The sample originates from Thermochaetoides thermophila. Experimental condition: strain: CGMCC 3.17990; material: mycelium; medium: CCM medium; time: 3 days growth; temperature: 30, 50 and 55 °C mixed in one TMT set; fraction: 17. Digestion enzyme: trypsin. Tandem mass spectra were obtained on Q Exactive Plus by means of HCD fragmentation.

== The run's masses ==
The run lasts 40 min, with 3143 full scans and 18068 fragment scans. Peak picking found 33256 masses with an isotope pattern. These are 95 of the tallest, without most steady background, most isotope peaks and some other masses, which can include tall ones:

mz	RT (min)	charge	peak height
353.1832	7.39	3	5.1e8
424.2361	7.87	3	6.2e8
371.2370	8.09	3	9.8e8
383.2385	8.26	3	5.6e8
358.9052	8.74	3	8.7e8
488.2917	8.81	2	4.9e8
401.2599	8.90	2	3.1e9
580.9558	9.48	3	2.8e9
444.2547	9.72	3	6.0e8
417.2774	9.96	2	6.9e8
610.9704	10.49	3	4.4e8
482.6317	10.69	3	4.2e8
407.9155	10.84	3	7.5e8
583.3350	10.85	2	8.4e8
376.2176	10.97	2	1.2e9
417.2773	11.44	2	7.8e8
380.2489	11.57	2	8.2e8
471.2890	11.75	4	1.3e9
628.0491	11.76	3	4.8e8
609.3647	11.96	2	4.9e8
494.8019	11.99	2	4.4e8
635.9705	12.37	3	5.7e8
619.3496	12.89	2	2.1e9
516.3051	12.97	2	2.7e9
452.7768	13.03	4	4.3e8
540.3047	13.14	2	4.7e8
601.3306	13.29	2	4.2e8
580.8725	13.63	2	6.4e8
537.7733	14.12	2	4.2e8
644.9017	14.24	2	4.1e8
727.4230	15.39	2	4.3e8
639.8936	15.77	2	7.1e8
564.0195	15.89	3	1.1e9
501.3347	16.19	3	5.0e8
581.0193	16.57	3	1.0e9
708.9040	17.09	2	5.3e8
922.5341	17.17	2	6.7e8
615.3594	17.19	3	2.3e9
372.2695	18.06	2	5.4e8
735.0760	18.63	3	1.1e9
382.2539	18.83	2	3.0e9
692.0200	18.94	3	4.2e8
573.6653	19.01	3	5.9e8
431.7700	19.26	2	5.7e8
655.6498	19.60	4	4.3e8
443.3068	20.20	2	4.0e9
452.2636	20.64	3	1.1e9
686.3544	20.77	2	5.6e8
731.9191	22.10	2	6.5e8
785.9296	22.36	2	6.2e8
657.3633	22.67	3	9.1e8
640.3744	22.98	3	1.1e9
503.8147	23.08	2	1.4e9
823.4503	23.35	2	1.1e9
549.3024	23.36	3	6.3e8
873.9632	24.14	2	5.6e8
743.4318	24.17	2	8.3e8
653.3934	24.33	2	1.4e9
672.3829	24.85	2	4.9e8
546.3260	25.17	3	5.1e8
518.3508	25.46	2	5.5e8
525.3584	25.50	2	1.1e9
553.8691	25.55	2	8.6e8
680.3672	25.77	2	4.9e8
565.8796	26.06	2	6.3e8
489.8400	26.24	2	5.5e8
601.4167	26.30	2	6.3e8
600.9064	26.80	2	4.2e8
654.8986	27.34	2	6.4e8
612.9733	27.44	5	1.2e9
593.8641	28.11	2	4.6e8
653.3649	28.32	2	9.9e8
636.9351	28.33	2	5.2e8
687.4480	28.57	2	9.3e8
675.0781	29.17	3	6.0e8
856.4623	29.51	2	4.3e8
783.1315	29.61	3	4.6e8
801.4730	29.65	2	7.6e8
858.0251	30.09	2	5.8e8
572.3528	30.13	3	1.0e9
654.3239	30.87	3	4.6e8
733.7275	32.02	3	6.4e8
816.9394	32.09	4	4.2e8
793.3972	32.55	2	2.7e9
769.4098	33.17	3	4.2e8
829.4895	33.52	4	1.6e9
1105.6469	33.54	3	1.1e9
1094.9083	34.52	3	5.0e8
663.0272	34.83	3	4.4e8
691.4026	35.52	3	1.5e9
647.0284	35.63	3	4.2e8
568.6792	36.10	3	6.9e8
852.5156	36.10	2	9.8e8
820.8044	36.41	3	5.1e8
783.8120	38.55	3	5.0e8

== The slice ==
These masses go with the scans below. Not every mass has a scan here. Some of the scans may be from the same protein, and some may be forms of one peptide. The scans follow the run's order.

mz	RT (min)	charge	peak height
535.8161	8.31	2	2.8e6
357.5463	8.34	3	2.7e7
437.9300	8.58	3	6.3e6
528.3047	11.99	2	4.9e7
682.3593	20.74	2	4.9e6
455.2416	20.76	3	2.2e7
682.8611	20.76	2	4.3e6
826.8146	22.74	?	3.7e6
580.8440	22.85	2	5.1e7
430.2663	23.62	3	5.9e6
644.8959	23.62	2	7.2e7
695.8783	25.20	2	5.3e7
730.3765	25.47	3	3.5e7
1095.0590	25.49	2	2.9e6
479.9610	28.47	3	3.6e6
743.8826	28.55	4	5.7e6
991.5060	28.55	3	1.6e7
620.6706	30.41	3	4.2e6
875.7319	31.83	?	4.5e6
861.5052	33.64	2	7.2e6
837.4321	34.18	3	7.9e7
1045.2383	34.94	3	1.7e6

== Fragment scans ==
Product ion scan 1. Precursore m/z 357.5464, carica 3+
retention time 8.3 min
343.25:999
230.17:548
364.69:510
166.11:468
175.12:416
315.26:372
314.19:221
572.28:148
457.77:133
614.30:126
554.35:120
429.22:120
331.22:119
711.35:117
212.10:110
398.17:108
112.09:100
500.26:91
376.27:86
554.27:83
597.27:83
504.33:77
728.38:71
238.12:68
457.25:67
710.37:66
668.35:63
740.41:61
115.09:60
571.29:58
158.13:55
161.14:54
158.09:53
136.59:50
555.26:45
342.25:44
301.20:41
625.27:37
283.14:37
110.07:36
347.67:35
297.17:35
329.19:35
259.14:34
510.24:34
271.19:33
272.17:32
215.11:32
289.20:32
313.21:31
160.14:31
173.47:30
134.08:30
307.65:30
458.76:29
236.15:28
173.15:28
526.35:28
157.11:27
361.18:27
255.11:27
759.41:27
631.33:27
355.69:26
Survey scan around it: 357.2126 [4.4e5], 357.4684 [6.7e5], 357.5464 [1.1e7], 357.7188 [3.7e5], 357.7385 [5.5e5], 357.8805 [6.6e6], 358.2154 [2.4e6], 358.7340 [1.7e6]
Explained peaks: 343.25 b1 | 230.17 tag ion | 364.69 y6^2+ | 166.11 y2^2+ | 175.12 y1 | 315.26 a1 | 314.19 y2-NH3 | 614.30 y5-NH3 | 554.35 b3 | 429.22 y3-NH3 | 331.22 y2 | 711.35 y6-NH3 | 212.10 int. PN | 398.17 int. PNAD | 112.09 imm R-NH3 | 500.26 y4-NH3 | 554.27 int. PNADR | 728.38 y6 | 710.37 y6-H2O | 740.41 b5 | 158.09 y1-NH3 | 283.14 int. PNA | 259.14 y4^2+ | 215.11 y3-NH3^2+ | 313.21 y2-H2O | 307.65 y5-NH3^2+ | 526.35 a3 | 157.11 y1-H2O | 631.33 y5 | 355.69 y6-H2O^2+
Candidate: (+229.16)-IPNADRR
P(correct): 0.99
Competing matches: none found
From: Protein transport protein SEC24 (CTHT_0048450, G0SB06, Chaetomium thermophilum)

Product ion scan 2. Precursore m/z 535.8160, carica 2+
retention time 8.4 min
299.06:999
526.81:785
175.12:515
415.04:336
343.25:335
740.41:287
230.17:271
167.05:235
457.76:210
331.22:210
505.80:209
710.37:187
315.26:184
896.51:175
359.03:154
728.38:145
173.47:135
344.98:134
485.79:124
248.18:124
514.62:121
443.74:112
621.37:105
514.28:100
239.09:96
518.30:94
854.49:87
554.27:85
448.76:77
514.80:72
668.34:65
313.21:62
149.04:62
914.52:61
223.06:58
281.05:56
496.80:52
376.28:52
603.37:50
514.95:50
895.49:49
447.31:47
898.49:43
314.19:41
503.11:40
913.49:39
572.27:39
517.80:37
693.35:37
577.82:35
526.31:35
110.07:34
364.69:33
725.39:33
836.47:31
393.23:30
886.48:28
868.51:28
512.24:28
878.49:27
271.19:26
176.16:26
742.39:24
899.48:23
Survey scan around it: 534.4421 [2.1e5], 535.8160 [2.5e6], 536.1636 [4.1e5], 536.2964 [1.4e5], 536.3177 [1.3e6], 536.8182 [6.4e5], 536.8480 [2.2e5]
Explained peaks: 526.81 p-H2O^2+ | 175.12 y1 | 343.25 b1 | 740.41 b5 | 230.17 tag ion | 331.22 y2 | 710.37 y6-H2O | 315.26 a1 | 896.51 b6 | 728.38 y6 | 554.27 int. PNADR | 448.76 b6^2+ | 313.21 y2-H2O | 314.19 y2-NH3 | 364.69 y6^2+ | 868.51 a6 | 878.49 b6-H2O
Candidate: (+229.16)-IPNADRR
P(correct): 0.35
Competing matches: none found
From: Protein transport protein SEC24 (CTHT_0048450, G0SB06, Chaetomium thermophilum), if the peptide is right

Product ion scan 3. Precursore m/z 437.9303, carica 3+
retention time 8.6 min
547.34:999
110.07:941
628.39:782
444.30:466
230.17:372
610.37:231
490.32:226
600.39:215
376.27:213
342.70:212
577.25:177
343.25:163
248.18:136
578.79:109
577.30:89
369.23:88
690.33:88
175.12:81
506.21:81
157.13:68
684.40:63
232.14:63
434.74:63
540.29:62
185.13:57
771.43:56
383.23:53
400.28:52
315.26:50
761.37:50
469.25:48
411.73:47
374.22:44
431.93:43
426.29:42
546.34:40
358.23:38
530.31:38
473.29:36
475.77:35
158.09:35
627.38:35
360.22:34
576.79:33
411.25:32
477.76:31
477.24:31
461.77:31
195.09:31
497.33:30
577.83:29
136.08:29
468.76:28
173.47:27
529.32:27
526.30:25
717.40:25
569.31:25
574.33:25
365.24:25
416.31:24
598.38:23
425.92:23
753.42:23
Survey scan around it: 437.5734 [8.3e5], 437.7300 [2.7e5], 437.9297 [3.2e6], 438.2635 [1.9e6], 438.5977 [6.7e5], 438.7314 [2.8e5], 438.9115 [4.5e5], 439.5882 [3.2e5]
Explained peaks: 547.34 y3 | 110.07 imm H | 628.39 b4 | 444.30 b2 | 230.17 tag ion | 610.37 b4-H2O | 490.32 y2 | 600.39 a4 | 376.27 y1 | 342.70 y4^2+ | 343.25 b1 | 684.40 y4 | 434.74 y6^2+ | 771.43 y5 | 383.23 b5^2+ | 315.26 a1 | 411.73 b6^2+ | 374.22 b5-H2O^2+ | 431.93 p-H2O^3+ | 426.29 b2-H2O | 530.31 y3-NH3 | 473.29 y2-NH3 | 195.09 int. HG | 468.76 b7^2+ | 416.31 a2 | 753.42 y5-H2O
Candidate: (+229.16)-LTPSHGNK(+229.16)
P(correct): 0.99
Competing matches: none found
From: Long-chain-alcohol oxidase (CTHT_0018560, G0S2U9, Chaetomium thermophilum)

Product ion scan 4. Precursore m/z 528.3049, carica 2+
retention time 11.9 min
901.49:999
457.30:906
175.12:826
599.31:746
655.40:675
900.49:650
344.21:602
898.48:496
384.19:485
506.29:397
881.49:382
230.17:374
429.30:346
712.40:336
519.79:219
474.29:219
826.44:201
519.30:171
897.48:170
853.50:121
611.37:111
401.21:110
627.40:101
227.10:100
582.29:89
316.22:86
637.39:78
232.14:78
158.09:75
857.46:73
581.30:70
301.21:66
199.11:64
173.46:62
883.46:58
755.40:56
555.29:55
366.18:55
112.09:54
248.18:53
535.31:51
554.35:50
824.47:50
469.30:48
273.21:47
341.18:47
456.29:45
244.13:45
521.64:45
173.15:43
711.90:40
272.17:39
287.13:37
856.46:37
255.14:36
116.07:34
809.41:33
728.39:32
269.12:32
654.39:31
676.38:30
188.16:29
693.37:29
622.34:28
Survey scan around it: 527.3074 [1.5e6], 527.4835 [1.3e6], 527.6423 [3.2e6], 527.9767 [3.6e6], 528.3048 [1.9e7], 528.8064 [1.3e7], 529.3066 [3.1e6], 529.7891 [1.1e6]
Explained peaks: 457.30 b2 | 175.12 y1 | 599.31 y5 | 655.40 b4 | 344.21 b1 | 384.19 y3-NH3 | 881.49 b6 | 230.17 tag ion | 429.30 a2 | 712.40 y6 | 519.79 p-NH3^2+ | 519.30 p-H2O^2+ | 853.50 a6 | 401.21 y3 | 627.40 a4 | 227.10 int. PE | 582.29 y5-NH3 | 316.22 a1 | 637.39 b4-H2O | 158.09 y1-NH3 | 581.30 y5-H2O | 199.11 int. PT | 112.09 imm R-NH3 | 554.35 b3 | 287.13 y2-NH3
Candidate: (+229.16)-NIPTPER
P(correct): 0.95
Competing matches: none found
From: UPF0045 protein ECM15-like protein (CTHT_0024790, G0S5M4, Chaetomium thermophilum)

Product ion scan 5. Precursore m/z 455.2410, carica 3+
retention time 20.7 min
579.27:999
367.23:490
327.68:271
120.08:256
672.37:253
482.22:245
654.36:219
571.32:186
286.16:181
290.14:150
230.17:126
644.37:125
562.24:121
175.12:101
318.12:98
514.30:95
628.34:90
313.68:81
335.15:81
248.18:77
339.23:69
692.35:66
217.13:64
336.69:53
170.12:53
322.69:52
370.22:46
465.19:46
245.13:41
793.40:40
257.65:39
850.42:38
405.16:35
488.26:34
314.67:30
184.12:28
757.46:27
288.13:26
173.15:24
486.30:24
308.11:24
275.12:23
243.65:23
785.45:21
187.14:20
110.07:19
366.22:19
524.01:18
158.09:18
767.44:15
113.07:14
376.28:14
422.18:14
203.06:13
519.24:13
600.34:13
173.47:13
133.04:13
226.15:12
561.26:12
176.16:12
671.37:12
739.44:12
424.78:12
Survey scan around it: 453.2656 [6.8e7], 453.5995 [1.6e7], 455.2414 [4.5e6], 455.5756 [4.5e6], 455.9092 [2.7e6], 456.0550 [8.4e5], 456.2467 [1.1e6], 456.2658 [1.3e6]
Explained peaks: 579.27 y4 | 367.23 b1 | 327.68 b4-H2O^2+ | 120.08 imm F | 672.37 b4 | 482.22 y3 | 654.36 b4-H2O | 571.32 b3 | 286.16 b3^2+ | 290.14 y4^2+ | 230.17 tag ion | 644.37 a4 | 562.24 y4-NH3 | 175.12 y1 | 318.12 y2-NH3 | 514.30 b2 | 335.15 y2 | 339.23 a1 | 692.35 y5 | 217.13 int. PF-CO | 336.69 b4^2+ | 465.19 y3-NH3 | 245.13 int. PF | 793.40 y6 | 257.65 b2^2+ | 850.42 y7 | 405.16 int. PFC(+57.02) | 184.12 b1^2+ | 757.46 a5 | 486.30 a2 | 308.11 int. FC(+57.02) | 785.45 b5 | 110.07 imm H | 158.09 y1-NH3 | 767.44 b5-H2O | 133.04 imm C(cam) | 561.26 y4-H2O
Candidate: (+229.16)-HFGTLPFC(+57.02)R
P(correct): 0.99
Competing matches: none found
From: Methionine aminopeptidase 2 (CTHT_0063100, G0SEA9, Chaetomium thermophilum)

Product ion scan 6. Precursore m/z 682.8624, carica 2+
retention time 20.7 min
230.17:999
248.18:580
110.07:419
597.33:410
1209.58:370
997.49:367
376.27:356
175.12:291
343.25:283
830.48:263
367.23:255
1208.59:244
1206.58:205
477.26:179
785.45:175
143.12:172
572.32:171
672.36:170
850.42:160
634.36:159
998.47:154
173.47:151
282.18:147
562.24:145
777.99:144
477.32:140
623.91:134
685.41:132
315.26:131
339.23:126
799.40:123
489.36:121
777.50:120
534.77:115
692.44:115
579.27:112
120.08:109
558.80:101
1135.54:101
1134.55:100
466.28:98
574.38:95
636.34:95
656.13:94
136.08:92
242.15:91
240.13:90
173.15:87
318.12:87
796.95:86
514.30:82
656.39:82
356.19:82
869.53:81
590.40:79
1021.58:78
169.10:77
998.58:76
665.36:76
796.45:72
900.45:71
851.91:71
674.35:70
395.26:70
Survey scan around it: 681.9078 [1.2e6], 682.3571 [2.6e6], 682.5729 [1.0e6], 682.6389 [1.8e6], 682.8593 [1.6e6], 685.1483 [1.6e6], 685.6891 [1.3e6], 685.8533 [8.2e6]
Explained peaks: 230.17 tag ion | 110.07 imm H | 997.49 y8 | 175.12 y1 | 367.23 b1 | 785.45 b5 | 672.36 b4 | 850.42 y7 | 562.24 y4-NH3 | 339.23 a1 | 579.27 y4 | 120.08 imm F | 318.12 y2-NH3 | 514.30 b2
Candidate: (+229.16)-HFGTLPFC(+57.02)R isolated at M+1
P(correct): 0.99
Competing matches: none found
From: Methionine aminopeptidase 2 (CTHT_0063100, G0SEA9, Chaetomium thermophilum)

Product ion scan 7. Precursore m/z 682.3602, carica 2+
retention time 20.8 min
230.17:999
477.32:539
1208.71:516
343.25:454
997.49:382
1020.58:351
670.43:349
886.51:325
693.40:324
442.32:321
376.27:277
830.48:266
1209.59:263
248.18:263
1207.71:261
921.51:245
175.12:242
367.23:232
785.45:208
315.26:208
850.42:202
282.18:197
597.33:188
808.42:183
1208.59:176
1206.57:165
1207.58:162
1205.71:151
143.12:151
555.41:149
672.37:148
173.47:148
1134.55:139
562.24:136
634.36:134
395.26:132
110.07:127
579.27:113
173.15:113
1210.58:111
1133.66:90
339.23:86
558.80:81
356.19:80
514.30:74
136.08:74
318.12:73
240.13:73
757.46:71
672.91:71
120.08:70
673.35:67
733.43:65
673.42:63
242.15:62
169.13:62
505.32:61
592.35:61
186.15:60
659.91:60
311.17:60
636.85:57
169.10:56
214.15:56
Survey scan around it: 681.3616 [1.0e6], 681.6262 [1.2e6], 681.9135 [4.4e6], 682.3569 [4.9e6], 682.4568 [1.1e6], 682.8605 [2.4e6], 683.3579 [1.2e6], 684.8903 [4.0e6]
Same neutral mass as scan 5, at another charge and at about the same time. The peaks in common include scan 5's b1, b2, b4, b5, y1, y4 and y7.
Explained peaks: 230.17 tag ion | 997.49 y8 | 175.12 y1 | 367.23 b1 | 785.45 b5 | 850.42 y7 | 672.37 b4 | 562.24 y4-NH3 | 110.07 imm H | 579.27 y4 | 339.23 a1 | 514.30 b2 | 318.12 y2-NH3 | 757.46 a5 | 120.08 imm F | 673.35 p-H2O^2+
Candidate: (+229.16)-HFGTLPFC(+57.02)R
P(correct): 0.99
Competing matches: none found
From: Methionine aminopeptidase 2 (CTHT_0063100, G0SEA9, Chaetomium thermophilum)
Looks chimeric with: (+229.16)-IVLDTDTK(+229.16), charge 2, m/z 681.91; its peaks: 376.27 y1 | 442.32 b2 | 477.32 y2 | 555.41 b3 | 592.35 y3 | 670.43 b4 | 693.40 y4 | 808.42 y5 | 886.51 b6 | 921.51 y6 | 1020.58 y7

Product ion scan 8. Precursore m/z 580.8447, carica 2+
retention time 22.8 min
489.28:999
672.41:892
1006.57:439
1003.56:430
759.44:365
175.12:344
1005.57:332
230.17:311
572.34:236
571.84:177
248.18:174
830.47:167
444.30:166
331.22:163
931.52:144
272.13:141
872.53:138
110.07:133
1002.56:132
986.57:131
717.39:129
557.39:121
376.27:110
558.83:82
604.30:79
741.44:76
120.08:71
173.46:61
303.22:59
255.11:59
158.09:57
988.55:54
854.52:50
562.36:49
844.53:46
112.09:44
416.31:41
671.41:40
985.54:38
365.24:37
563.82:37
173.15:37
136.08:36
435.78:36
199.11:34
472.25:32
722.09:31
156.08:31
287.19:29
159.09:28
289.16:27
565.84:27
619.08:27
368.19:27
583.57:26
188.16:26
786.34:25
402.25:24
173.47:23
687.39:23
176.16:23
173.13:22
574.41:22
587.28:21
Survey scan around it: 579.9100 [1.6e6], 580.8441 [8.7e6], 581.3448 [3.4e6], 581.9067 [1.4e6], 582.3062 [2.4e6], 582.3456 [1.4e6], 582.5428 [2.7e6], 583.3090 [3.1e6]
Explained peaks: 489.28 y4 | 672.41 b4 | 759.44 b5 | 175.12 y1 | 230.17 tag ion | 572.34 p-NH3^2+ | 571.84 p-H2O^2+ | 830.47 y7 | 444.30 b2 | 331.22 b1 | 272.13 y2-NH3 | 872.53 b6 | 986.57 b7 | 717.39 y6 | 557.39 b3 | 604.30 y5 | 741.44 b5-H2O | 303.22 a1 | 158.09 y1-NH3 | 854.52 b6-H2O | 844.53 a6 | 112.09 imm R-NH3 | 416.31 a2 | 472.25 y4-NH3 | 289.16 y2 | 402.25 y3 | 587.28 y5-NH3
Candidate: (+229.16)-TILDSLNR
P(correct): 0.99
Competing matches: none found
From: Protein transport protein SEC24 (CTHT_0048450, G0SB06, Chaetomium thermophilum)

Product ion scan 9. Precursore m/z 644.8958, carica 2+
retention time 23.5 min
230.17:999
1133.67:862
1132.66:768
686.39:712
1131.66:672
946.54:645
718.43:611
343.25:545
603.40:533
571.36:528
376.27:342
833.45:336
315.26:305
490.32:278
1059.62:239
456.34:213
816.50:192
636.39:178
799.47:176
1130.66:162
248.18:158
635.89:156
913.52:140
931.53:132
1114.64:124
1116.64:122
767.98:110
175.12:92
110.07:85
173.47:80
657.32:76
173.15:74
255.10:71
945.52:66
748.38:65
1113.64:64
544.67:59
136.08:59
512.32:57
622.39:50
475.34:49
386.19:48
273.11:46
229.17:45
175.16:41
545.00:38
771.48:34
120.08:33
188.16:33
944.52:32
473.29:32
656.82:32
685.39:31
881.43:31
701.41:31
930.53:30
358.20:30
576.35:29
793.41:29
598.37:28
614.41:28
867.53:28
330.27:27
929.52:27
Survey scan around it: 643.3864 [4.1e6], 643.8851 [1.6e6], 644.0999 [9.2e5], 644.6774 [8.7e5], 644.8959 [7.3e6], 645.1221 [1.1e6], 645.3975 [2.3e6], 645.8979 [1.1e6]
Explained peaks: 230.17 tag ion | 686.39 b4 | 946.54 y6 | 718.43 y4 | 343.25 b1 | 603.40 y3 | 571.36 b3 | 376.27 y1 | 833.45 y5 | 315.26 a1 | 490.32 y2 | 456.34 b2 | 636.39 p-NH3^2+ | 799.47 b5 | 635.89 p-H2O^2+ | 913.52 b6 | 771.48 a5 | 473.29 y2-NH3 | 701.41 y4-NH3 | 929.52 y6-NH3
Candidate: (+229.16)-ILDDINK(+229.16)
P(correct): 0.99
Competing matches: none found
From: Porphobilinogen deaminase (CTHT_0027800, G0S786, Chaetomium thermophilum)

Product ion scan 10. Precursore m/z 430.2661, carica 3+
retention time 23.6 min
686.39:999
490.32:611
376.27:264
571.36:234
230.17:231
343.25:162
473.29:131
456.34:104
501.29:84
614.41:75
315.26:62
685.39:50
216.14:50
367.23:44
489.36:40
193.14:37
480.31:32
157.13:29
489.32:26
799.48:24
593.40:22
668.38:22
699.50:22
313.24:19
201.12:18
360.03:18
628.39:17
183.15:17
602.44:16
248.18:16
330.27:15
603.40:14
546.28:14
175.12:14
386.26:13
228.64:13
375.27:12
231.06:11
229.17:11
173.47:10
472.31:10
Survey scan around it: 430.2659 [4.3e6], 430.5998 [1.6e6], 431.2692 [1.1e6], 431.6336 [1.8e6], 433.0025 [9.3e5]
Same neutral mass as scan 9, at another charge and at about the same time. Shared peaks include scan 9's b1, b2, b3, b4, b5, y1, y2 and y3.
Explained peaks: 686.39 b4 | 490.32 y2 | 376.27 y1 | 571.36 b3 | 230.17 tag ion | 343.25 b1 | 473.29 y2-NH3 | 456.34 b2 | 315.26 a1 | 799.48 b5 | 668.38 b4-H2O | 603.40 y3 | 231.06 int. DD | 472.31 y2-H2O
Candidate: (+229.16)-ILDDINK(+229.16)
P(correct): 0.99
Competing matches: none found
From: Porphobilinogen deaminase (CTHT_0027800, G0S786, Chaetomium thermophilum)

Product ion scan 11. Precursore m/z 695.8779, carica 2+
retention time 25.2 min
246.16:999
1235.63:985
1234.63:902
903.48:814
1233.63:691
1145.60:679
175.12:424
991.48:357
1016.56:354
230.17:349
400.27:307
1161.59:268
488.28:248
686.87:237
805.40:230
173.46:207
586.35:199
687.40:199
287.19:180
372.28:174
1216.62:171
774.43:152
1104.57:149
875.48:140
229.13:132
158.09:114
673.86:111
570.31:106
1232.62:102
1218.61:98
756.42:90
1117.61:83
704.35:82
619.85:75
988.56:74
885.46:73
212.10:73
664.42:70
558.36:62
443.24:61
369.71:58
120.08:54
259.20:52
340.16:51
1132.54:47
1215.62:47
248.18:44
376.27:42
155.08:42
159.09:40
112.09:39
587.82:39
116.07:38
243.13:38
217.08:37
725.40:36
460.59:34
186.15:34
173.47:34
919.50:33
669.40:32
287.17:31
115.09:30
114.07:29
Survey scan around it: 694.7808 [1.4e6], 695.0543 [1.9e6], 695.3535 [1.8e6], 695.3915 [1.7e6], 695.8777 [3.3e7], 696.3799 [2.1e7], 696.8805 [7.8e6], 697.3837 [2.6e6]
Explained peaks: 246.16 y2 | 903.48 b6 | 1145.60 b8 | 175.12 y1 | 991.48 y8 | 1016.56 b7 | 230.17 tag ion | 400.27 b2 | 488.28 y4 | 686.87 p-H2O^2+ | 805.40 y7 | 586.35 b3 | 687.40 b4 | 287.19 b1 | 372.28 a2 | 774.43 b5 | 1104.57 y9 | 875.48 a6 | 229.13 y2-NH3 | 158.09 y1-NH3 | 756.42 b5-H2O | 1117.61 a8 | 704.35 y6 | 988.56 a7 | 885.46 b6-H2O | 558.36 a3 | 259.20 a1 | 159.09 imm W | 112.09 imm R-NH3 | 243.13 int. EL | 217.08 int. SE
Candidate: (+229.16)-GLWTSELEAR
P(correct): 0.99
Competing matches: none found
From: Porphobilinogen deaminase (CTHT_0027800, G0S786, Chaetomium thermophilum)

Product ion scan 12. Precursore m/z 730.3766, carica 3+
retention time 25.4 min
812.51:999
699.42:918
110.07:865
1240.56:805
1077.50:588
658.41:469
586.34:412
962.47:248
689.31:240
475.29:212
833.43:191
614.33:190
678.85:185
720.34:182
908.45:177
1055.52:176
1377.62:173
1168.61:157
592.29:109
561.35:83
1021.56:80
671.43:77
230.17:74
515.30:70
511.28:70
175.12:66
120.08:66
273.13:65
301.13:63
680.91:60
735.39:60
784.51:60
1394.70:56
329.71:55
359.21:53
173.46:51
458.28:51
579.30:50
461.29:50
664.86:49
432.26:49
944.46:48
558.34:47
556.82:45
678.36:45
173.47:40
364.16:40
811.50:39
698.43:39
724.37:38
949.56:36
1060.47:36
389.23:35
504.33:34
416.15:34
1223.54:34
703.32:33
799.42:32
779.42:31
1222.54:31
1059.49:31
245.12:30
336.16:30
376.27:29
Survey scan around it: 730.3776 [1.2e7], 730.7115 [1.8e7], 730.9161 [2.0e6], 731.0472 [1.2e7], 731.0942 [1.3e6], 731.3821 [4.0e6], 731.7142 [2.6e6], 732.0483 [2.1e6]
Explained peaks: 812.51 b6 | 699.42 b5 | 110.07 imm H | 1240.56 y10 | 1077.50 y9 | 586.34 b4 | 962.47 y8 | 689.31 y11^2+ | 475.29 b7^2+ | 833.43 y7 | 614.33 b9^2+ | 678.85 b10^2+ | 720.34 y6 | 1377.62 y11 | 592.29 y5 | 671.43 a5 | 230.17 tag ion | 515.30 b3 | 175.12 y1 | 273.13 int. HY-CO | 301.13 int. HY | 735.39 b11^2+ | 784.51 a6 | 359.21 b1 | 458.28 b2 | 432.26 y4 | 944.46 y8-H2O | 558.34 a4 | 556.82 b8^2+ | 724.37 p-H2O^3+ | 949.56 b7 | 1060.47 y9-NH3 | 416.15 int. HYD | 1223.54 y10-NH3 | 703.32 y6-NH3 | 799.42 b12^2+ | 1222.54 y10-H2O | 1059.49 y9-H2O | 245.12 y2-NH3
Candidate: (+229.16)-EVGALLHYDEIQC(+57.02)GLSR
P(correct): 0.99
Competing matches: none found
From: acetylornithine transaminase (CTHT_0015760, G0S227, Chaetomium thermophilum)
Looks chimeric with: (+229.16)-AYDVTEFLPEHPGGAK(+229.16), charge 3, m/z 730.39; its peaks: 376.27 y1 | 504.33 y3 | 561.35 y4 | 579.30 b3 | 658.41 y5 | 678.36 b4 | 779.42 b5 | 908.45 b6 | 1021.56 y8 | 1055.52 b7 | 1168.61 b8 | 1394.70 b10

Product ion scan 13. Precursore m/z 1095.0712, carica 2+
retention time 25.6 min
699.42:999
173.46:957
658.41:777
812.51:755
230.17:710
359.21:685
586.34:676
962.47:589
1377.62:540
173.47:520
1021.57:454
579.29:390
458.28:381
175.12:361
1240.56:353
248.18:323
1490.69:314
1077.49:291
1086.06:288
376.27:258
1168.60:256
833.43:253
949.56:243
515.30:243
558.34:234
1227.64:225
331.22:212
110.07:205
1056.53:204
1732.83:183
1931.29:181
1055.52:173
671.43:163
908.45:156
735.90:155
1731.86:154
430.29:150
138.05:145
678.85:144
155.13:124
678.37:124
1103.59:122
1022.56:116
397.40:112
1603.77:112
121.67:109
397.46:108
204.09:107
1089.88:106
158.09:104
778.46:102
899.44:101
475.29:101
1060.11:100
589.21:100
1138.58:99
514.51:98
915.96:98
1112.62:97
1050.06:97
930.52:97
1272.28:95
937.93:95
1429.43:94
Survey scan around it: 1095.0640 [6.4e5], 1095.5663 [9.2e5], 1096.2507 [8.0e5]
Same neutral mass as scan 12, in a different charge state and at about the same time. Shared peaks include scan 12's b7, b10^2+, y1, y7, y8, y9, y10 and y11.
Explained peaks: 699.42 b5 | 812.51 b6 | 230.17 tag ion | 359.21 b1 | 586.34 b4 | 962.47 y8 | 1377.62 y11 | 458.28 b2 | 175.12 y1 | 1240.56 y10 | 1490.69 y12 | 1077.49 y9 | 1086.06 p-H2O^2+ | 833.43 y7 | 949.56 b7 | 515.30 b3 | 558.34 a4 | 1227.64 b9 | 331.22 a1 | 110.07 imm H | 671.43 a5 | 430.29 a2 | 678.85 b10^2+ | 1603.77 y13 | 158.09 y1-NH3 | 899.44 b14-NH3^2+ | 915.96 y16^2+ | 1112.62 b8
Candidate: (+229.16)-EVGALLHYDEIQC(+57.02)GLSR
P(correct): 0.90
Competing matches: none found
From: acetylornithine transaminase (CTHT_0015760, G0S227, Chaetomium thermophilum)

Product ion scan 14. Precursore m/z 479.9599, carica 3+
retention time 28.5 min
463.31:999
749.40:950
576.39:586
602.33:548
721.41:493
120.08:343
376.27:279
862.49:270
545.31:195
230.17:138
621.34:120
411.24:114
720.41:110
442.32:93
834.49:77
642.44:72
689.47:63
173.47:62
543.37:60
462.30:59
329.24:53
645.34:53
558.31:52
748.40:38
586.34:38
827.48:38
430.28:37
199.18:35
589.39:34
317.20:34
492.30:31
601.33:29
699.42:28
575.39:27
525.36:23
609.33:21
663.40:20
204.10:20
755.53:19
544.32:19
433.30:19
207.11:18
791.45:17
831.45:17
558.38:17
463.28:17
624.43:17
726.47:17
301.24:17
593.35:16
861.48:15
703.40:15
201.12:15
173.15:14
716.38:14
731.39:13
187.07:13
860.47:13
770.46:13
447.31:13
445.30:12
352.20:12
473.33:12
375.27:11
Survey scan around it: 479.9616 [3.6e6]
Explained peaks: 463.31 y2 | 749.40 b5 | 576.39 y3 | 602.33 b4 | 721.41 a5 | 120.08 imm F | 376.27 y1 | 862.49 b6 | 545.31 b3 | 230.17 tag ion | 834.49 a6 | 689.47 y4 | 430.28 b2 | 317.20 b1 | 558.38 y3-H2O | 201.12 int. IS | 731.39 b5-H2O | 445.30 y2-H2O
Candidate: (+229.16)-SLDGFIISK(+229.16)
P(correct): 0.99
Competing matches: none found
From: Serine/threonine-protein kinase MEC1 (CTHT_0014570, G0S1R8, Chaetomium thermophilum)

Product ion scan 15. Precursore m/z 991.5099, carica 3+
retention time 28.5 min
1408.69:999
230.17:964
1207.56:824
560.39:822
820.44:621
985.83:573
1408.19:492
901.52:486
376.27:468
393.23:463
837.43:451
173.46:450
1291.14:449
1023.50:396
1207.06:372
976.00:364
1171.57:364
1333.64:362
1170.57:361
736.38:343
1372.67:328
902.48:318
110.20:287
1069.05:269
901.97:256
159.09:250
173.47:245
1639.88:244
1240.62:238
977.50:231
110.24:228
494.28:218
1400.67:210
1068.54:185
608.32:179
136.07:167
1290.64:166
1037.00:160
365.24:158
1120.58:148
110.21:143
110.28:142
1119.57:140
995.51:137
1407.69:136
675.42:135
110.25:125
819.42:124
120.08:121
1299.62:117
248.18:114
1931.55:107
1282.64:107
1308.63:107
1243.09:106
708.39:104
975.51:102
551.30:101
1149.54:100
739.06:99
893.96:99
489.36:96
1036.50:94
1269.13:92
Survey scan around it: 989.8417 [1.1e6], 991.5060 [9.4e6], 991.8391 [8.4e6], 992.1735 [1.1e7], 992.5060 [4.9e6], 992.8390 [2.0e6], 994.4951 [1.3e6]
Explained peaks: 230.17 tag ion | 1207.56 b19^2+ 13C | 560.39 y3 | 820.44 y13^2+ | 985.83 p-NH3^3+ | 901.52 y6 | 376.27 y1 | 393.23 b1 | 837.43 b6 | 1291.14 y21^2+ 13C | 1023.50 b7 | 1207.06 b19^2+ | 1171.57 b8 13C | 1333.64 b9 | 1170.57 b8 | 736.38 b5 | 902.48 y14^2+ 13C | 1069.05 y16^2+ 13C | 901.97 y14^2+ | 159.09 imm W | 1639.88 y13 | 494.28 b2 | 1068.54 y16^2+ | 608.32 b4 | 136.07 imm Y | 1290.64 y21^2+ | 1037.00 b16^2+ 13C | 365.24 a1 | 995.51 a7 | 675.42 y4 | 819.42 b6-H2O | 120.08 imm F | 708.39 a5 | 975.51 y15^2+ | 551.30 b3 | 1149.54 b18^2+ | 489.36 y2 | 1036.50 b16^2+
Candidate: (+229.16)-YTGGQTWFYPGWNAGRPEDAIK(+229.16)
P(correct): 0.99
Competing matches: none found
From: Protein transport protein SEC24 (CTHT_0048450, G0SB06, Chaetomium thermophilum)

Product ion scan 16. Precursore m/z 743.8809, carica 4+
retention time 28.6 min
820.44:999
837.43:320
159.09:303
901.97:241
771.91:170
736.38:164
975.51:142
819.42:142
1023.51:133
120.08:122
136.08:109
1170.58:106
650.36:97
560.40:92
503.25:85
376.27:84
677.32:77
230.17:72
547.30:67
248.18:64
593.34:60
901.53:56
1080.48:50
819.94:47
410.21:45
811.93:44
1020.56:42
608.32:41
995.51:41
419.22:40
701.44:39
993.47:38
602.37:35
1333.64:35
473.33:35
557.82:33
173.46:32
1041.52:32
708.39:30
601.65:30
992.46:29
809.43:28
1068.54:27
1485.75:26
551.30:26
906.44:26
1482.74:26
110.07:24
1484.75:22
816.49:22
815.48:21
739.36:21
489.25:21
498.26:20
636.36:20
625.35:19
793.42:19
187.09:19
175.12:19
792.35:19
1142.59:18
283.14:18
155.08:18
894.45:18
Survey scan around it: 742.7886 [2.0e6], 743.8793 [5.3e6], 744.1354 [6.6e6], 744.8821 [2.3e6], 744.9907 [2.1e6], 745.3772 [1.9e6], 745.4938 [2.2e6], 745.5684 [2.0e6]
The same neutral mass as scan 15, in a different charge state and at about the same time. Shared peaks include scan 15's b9, y1, y3, y6, y13^2+, y14^2+, y15^2+ and y16^2+.
Explained peaks: 820.44 y13^2+ | 837.43 b6 | 159.09 imm W | 901.97 y14^2+ | 771.91 y12^2+ | 736.38 b5 | 975.51 y15^2+ | 819.42 b6-H2O | 1023.51 b7 | 120.08 imm F | 136.08 imm Y | 1170.58 b8 | 650.36 y10^2+ | 560.40 y3 | 376.27 y1 | 230.17 tag ion | 547.30 y13^3+ | 593.34 y9^2+ | 901.53 y6 | 811.93 y13-NH3^2+ | 608.32 b4 | 995.51 a7 | 1333.64 b9 | 557.82 y8^2+ | 708.39 a5 | 601.65 y14^3+ | 809.43 a6 | 1068.54 y16^2+ | 551.30 b3 | 1142.59 a8 | 155.08 int. PG
Candidate: (+229.16)-YTGGQTWFYPGWNAGRPEDAIK(+229.16)
P(correct): 0.99
Competing matches: none found
From: Protein transport protein SEC24 (CTHT_0048450, G0SB06, Chaetomium thermophilum)

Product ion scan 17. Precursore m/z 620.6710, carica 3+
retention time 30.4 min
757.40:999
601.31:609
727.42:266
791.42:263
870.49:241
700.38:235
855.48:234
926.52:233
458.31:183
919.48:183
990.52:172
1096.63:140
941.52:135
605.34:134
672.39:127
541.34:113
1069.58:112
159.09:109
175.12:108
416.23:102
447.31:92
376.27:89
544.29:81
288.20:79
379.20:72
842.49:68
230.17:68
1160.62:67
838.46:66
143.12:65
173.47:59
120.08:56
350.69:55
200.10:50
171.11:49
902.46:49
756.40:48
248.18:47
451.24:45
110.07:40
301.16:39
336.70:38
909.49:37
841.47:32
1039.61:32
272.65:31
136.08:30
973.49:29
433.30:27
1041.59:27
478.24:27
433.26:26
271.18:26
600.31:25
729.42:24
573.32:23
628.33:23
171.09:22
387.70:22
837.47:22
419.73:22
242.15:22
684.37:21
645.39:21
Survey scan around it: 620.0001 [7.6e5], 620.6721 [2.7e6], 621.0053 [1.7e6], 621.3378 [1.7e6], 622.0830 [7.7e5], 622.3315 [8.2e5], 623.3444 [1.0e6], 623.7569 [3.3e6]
Explained peaks: 757.40 b6 | 601.31 b4 | 727.42 y6-CH4SO | 791.42 y6 | 870.49 b7 | 700.38 b5 | 855.48 y7-CH4SO | 926.52 y8-CH4SO | 458.31 y4 | 919.48 y7 | 990.52 y8 | 1096.63 y10-CH4SO | 941.52 b8 | 605.34 y5 | 672.39 a5 | 541.34 y5-CH4SO | 1069.58 b9 | 159.09 imm W | 175.12 y1 | 416.23 b2 | 544.29 b3 | 288.20 y2 | 842.49 a7 | 230.17 tag ion | 1160.62 y10 | 143.12 int. GL-CO | 200.10 int. AQ | 171.11 int. GL | 902.46 y7-NH3 | 1039.61 y9-CH4SO | 973.49 y8-NH3 | 1041.59 a9 | 271.18 y2-NH3 | 573.32 a4 | 387.70 y6-NH3^2+ | 242.15 int. GLA
Candidate: (+229.16)-ADQGVGLAQWM(+15.99)GILR
P(correct): 0.99
Competing matches: none found
From: Protein transport protein SEC24 (CTHT_0048450, G0SB06, Chaetomium thermophilum)

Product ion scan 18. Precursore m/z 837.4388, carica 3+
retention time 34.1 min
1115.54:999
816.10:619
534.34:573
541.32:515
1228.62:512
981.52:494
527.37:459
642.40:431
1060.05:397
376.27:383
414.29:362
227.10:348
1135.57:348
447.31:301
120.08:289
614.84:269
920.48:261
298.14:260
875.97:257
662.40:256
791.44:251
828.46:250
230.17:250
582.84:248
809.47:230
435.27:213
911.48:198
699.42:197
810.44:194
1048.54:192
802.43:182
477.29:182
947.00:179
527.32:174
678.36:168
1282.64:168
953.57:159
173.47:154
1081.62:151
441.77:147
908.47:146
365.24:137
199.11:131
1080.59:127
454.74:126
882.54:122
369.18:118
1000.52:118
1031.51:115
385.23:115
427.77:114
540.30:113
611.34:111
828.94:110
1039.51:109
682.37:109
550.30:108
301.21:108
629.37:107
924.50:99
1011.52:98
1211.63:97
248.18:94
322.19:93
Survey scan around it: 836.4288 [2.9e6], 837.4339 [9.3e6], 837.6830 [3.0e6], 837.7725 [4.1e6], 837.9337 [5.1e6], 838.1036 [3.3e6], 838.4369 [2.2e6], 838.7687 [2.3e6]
Explained peaks: 816.10 p-CH4SO^3+ | 541.32 b8^2+ | 1135.57 y9 | 120.08 imm F | 614.84 b9^2+ | 920.48 y7 | 791.44 y6 | 230.17 tag ion | 435.27 y3 | 1048.54 y8 | 477.29 b7^2+ | 678.36 y5 | 1282.64 y10 | 953.57 b7 | 1081.62 b8 | 441.77 b6^2+ | 908.47 b14-NH3^2+ | 882.54 b6 | 1031.51 y8-NH3 | 385.23 b5^2+ | 550.30 y4 | 322.19 y2
Candidate: (+229.16)-RPQSAIAQM(+15.99)FSQELQDIFR
P(correct): 0.99
Competing matches: none found
From: Uncharacterized protein (CTHT_0015210, G0S1X7, Chaetomium thermophilum)

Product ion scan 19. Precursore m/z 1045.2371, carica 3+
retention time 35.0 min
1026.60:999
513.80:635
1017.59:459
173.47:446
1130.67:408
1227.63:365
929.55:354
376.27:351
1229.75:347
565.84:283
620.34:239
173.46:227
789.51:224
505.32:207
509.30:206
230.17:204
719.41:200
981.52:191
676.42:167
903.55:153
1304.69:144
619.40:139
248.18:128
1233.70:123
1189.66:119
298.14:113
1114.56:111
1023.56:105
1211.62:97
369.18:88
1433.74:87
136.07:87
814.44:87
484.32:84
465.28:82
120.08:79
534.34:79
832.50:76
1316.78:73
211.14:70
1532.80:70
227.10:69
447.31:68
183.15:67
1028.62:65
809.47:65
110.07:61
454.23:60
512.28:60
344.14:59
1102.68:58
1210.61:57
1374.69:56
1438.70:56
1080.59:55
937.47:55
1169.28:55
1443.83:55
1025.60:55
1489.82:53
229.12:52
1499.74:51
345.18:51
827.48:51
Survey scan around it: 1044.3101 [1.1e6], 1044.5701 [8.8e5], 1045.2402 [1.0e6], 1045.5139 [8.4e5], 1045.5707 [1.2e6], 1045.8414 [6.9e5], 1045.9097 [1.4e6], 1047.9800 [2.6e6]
Explained peaks: 1026.60 y7 | 513.80 y7^2+ | 1017.59 b7 | 1130.67 b8 | 929.55 y6 | 376.27 y1 | 1229.75 b9 | 620.34 y3 | 789.51 b5 | 505.32 y2 | 230.17 tag ion | 719.41 y4 | 676.42 b4 | 903.55 b6 | 1304.69 y9 | 619.40 b3 | 1189.66 y8 | 1433.74 y10 | 136.07 imm Y | 814.44 y12-H2O^2+ | 465.28 y6^2+ | 832.50 y5 | 1316.78 b10 | 211.14 int. PL | 1532.80 y11 | 183.15 int. PL-CO | 344.14 int. VED | 1102.68 a8 | 229.12 int. VE
Candidate: (+229.16)-YLLGLNNLVSN(+0.98)GIVEDYPPLVDEK(+229.16)
P(correct): 0.90
Competing matches: none found
From: Methionine aminopeptidase 2 (CTHT_0063100, G0SEA9, Chaetomium thermophilum)

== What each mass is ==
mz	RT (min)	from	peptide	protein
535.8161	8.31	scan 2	(+229.16)-IPNADRR (only a guess)	Protein transport protein SEC24 (G0SB06), if the peptide is right
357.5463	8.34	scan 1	(+229.16)-IPNADRR	Protein transport protein SEC24 (G0SB06)
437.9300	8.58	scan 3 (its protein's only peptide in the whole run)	(+229.16)-LTPSHGNK(+229.16)	Long-chain-alcohol oxidase (G0S2U9) (rests on one peptide)
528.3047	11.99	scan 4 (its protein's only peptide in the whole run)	(+229.16)-NIPTPER	UPF0045 protein ECM15-like protein (G0S5M4) (rests on one peptide)
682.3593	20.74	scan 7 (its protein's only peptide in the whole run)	(+229.16)-HFGTLPFC(+57.02)R	Methionine aminopeptidase 2 (G0SEA9) (rests on one peptide)
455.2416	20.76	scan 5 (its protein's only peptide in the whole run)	(+229.16)-HFGTLPFC(+57.02)R	Methionine aminopeptidase 2 (G0SEA9) (rests on one peptide)
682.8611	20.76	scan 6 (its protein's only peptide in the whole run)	(+229.16)-HFGTLPFC(+57.02)R isolated at M+1	Methionine aminopeptidase 2 (G0SEA9) (rests on one peptide)
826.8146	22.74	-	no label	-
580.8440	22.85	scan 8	(+229.16)-TILDSLNR	Protein transport protein SEC24 (G0SB06)
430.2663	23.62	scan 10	(+229.16)-ILDDINK(+229.16)	Porphobilinogen deaminase (G0S786)
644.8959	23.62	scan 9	(+229.16)-ILDDINK(+229.16)	Porphobilinogen deaminase (G0S786)
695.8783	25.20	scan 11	(+229.16)-GLWTSELEAR	Porphobilinogen deaminase (G0S786)
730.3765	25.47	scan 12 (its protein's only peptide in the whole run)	(+229.16)-EVGALLHYDEIQC(+57.02)GLSR	acetylornithine transaminase (G0S227) (rests on one peptide)
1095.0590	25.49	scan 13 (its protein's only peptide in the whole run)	(+229.16)-EVGALLHYDEIQC(+57.02)GLSR	acetylornithine transaminase (G0S227) (rests on one peptide)
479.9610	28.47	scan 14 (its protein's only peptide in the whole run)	(+229.16)-SLDGFIISK(+229.16)	Serine/threonine-protein kinase MEC1 (G0S1R8) (rests on one peptide)
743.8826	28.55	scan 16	(+229.16)-YTGGQTWFYPGWNAGRPEDAIK(+229.16)	Protein transport protein SEC24 (G0SB06)
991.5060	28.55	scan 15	(+229.16)-YTGGQTWFYPGWNAGRPEDAIK(+229.16)	Protein transport protein SEC24 (G0SB06)
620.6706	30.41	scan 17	(+229.16)-ADQGVGLAQWM(+15.99)GILR	Protein transport protein SEC24 (G0SB06)
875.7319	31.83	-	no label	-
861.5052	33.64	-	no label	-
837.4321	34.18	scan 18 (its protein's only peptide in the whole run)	(+229.16)-RPQSAIAQM(+15.99)FSQELQDIFR	Uncharacterized protein (G0S1X7) (rests on one peptide)
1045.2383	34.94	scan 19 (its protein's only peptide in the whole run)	(+229.16)-YLLGLNNLVSN(+0.98)GIVEDYPPLVDEK(+229.16)	Methionine aminopeptidase 2 (G0SEA9) (rests on one peptide)

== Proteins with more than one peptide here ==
- Scans 1, 8, 15, 16 and 17: 4 peptides of Protein transport protein SEC24 (CTHT_0048450, G0SB06, Chaetomium thermophilum). These scans cover residues 361-375, 546-567 and 923-937 of its 942 residues. Scan 2 may belong here too.
- Scans 5, 6, 7 and 19: 2 peptides of Methionine aminopeptidase 2 (CTHT_0063100, G0SEA9, Chaetomium thermophilum). These scans cover residues 375-383 and 394-417 of its 444 residues.
- Scans 9, 10 and 11: 2 peptides of Porphobilinogen deaminase (CTHT_0027800, G0S786, Chaetomium thermophilum). These scans cover residues 62-71 and 329-335 of its 348 residues.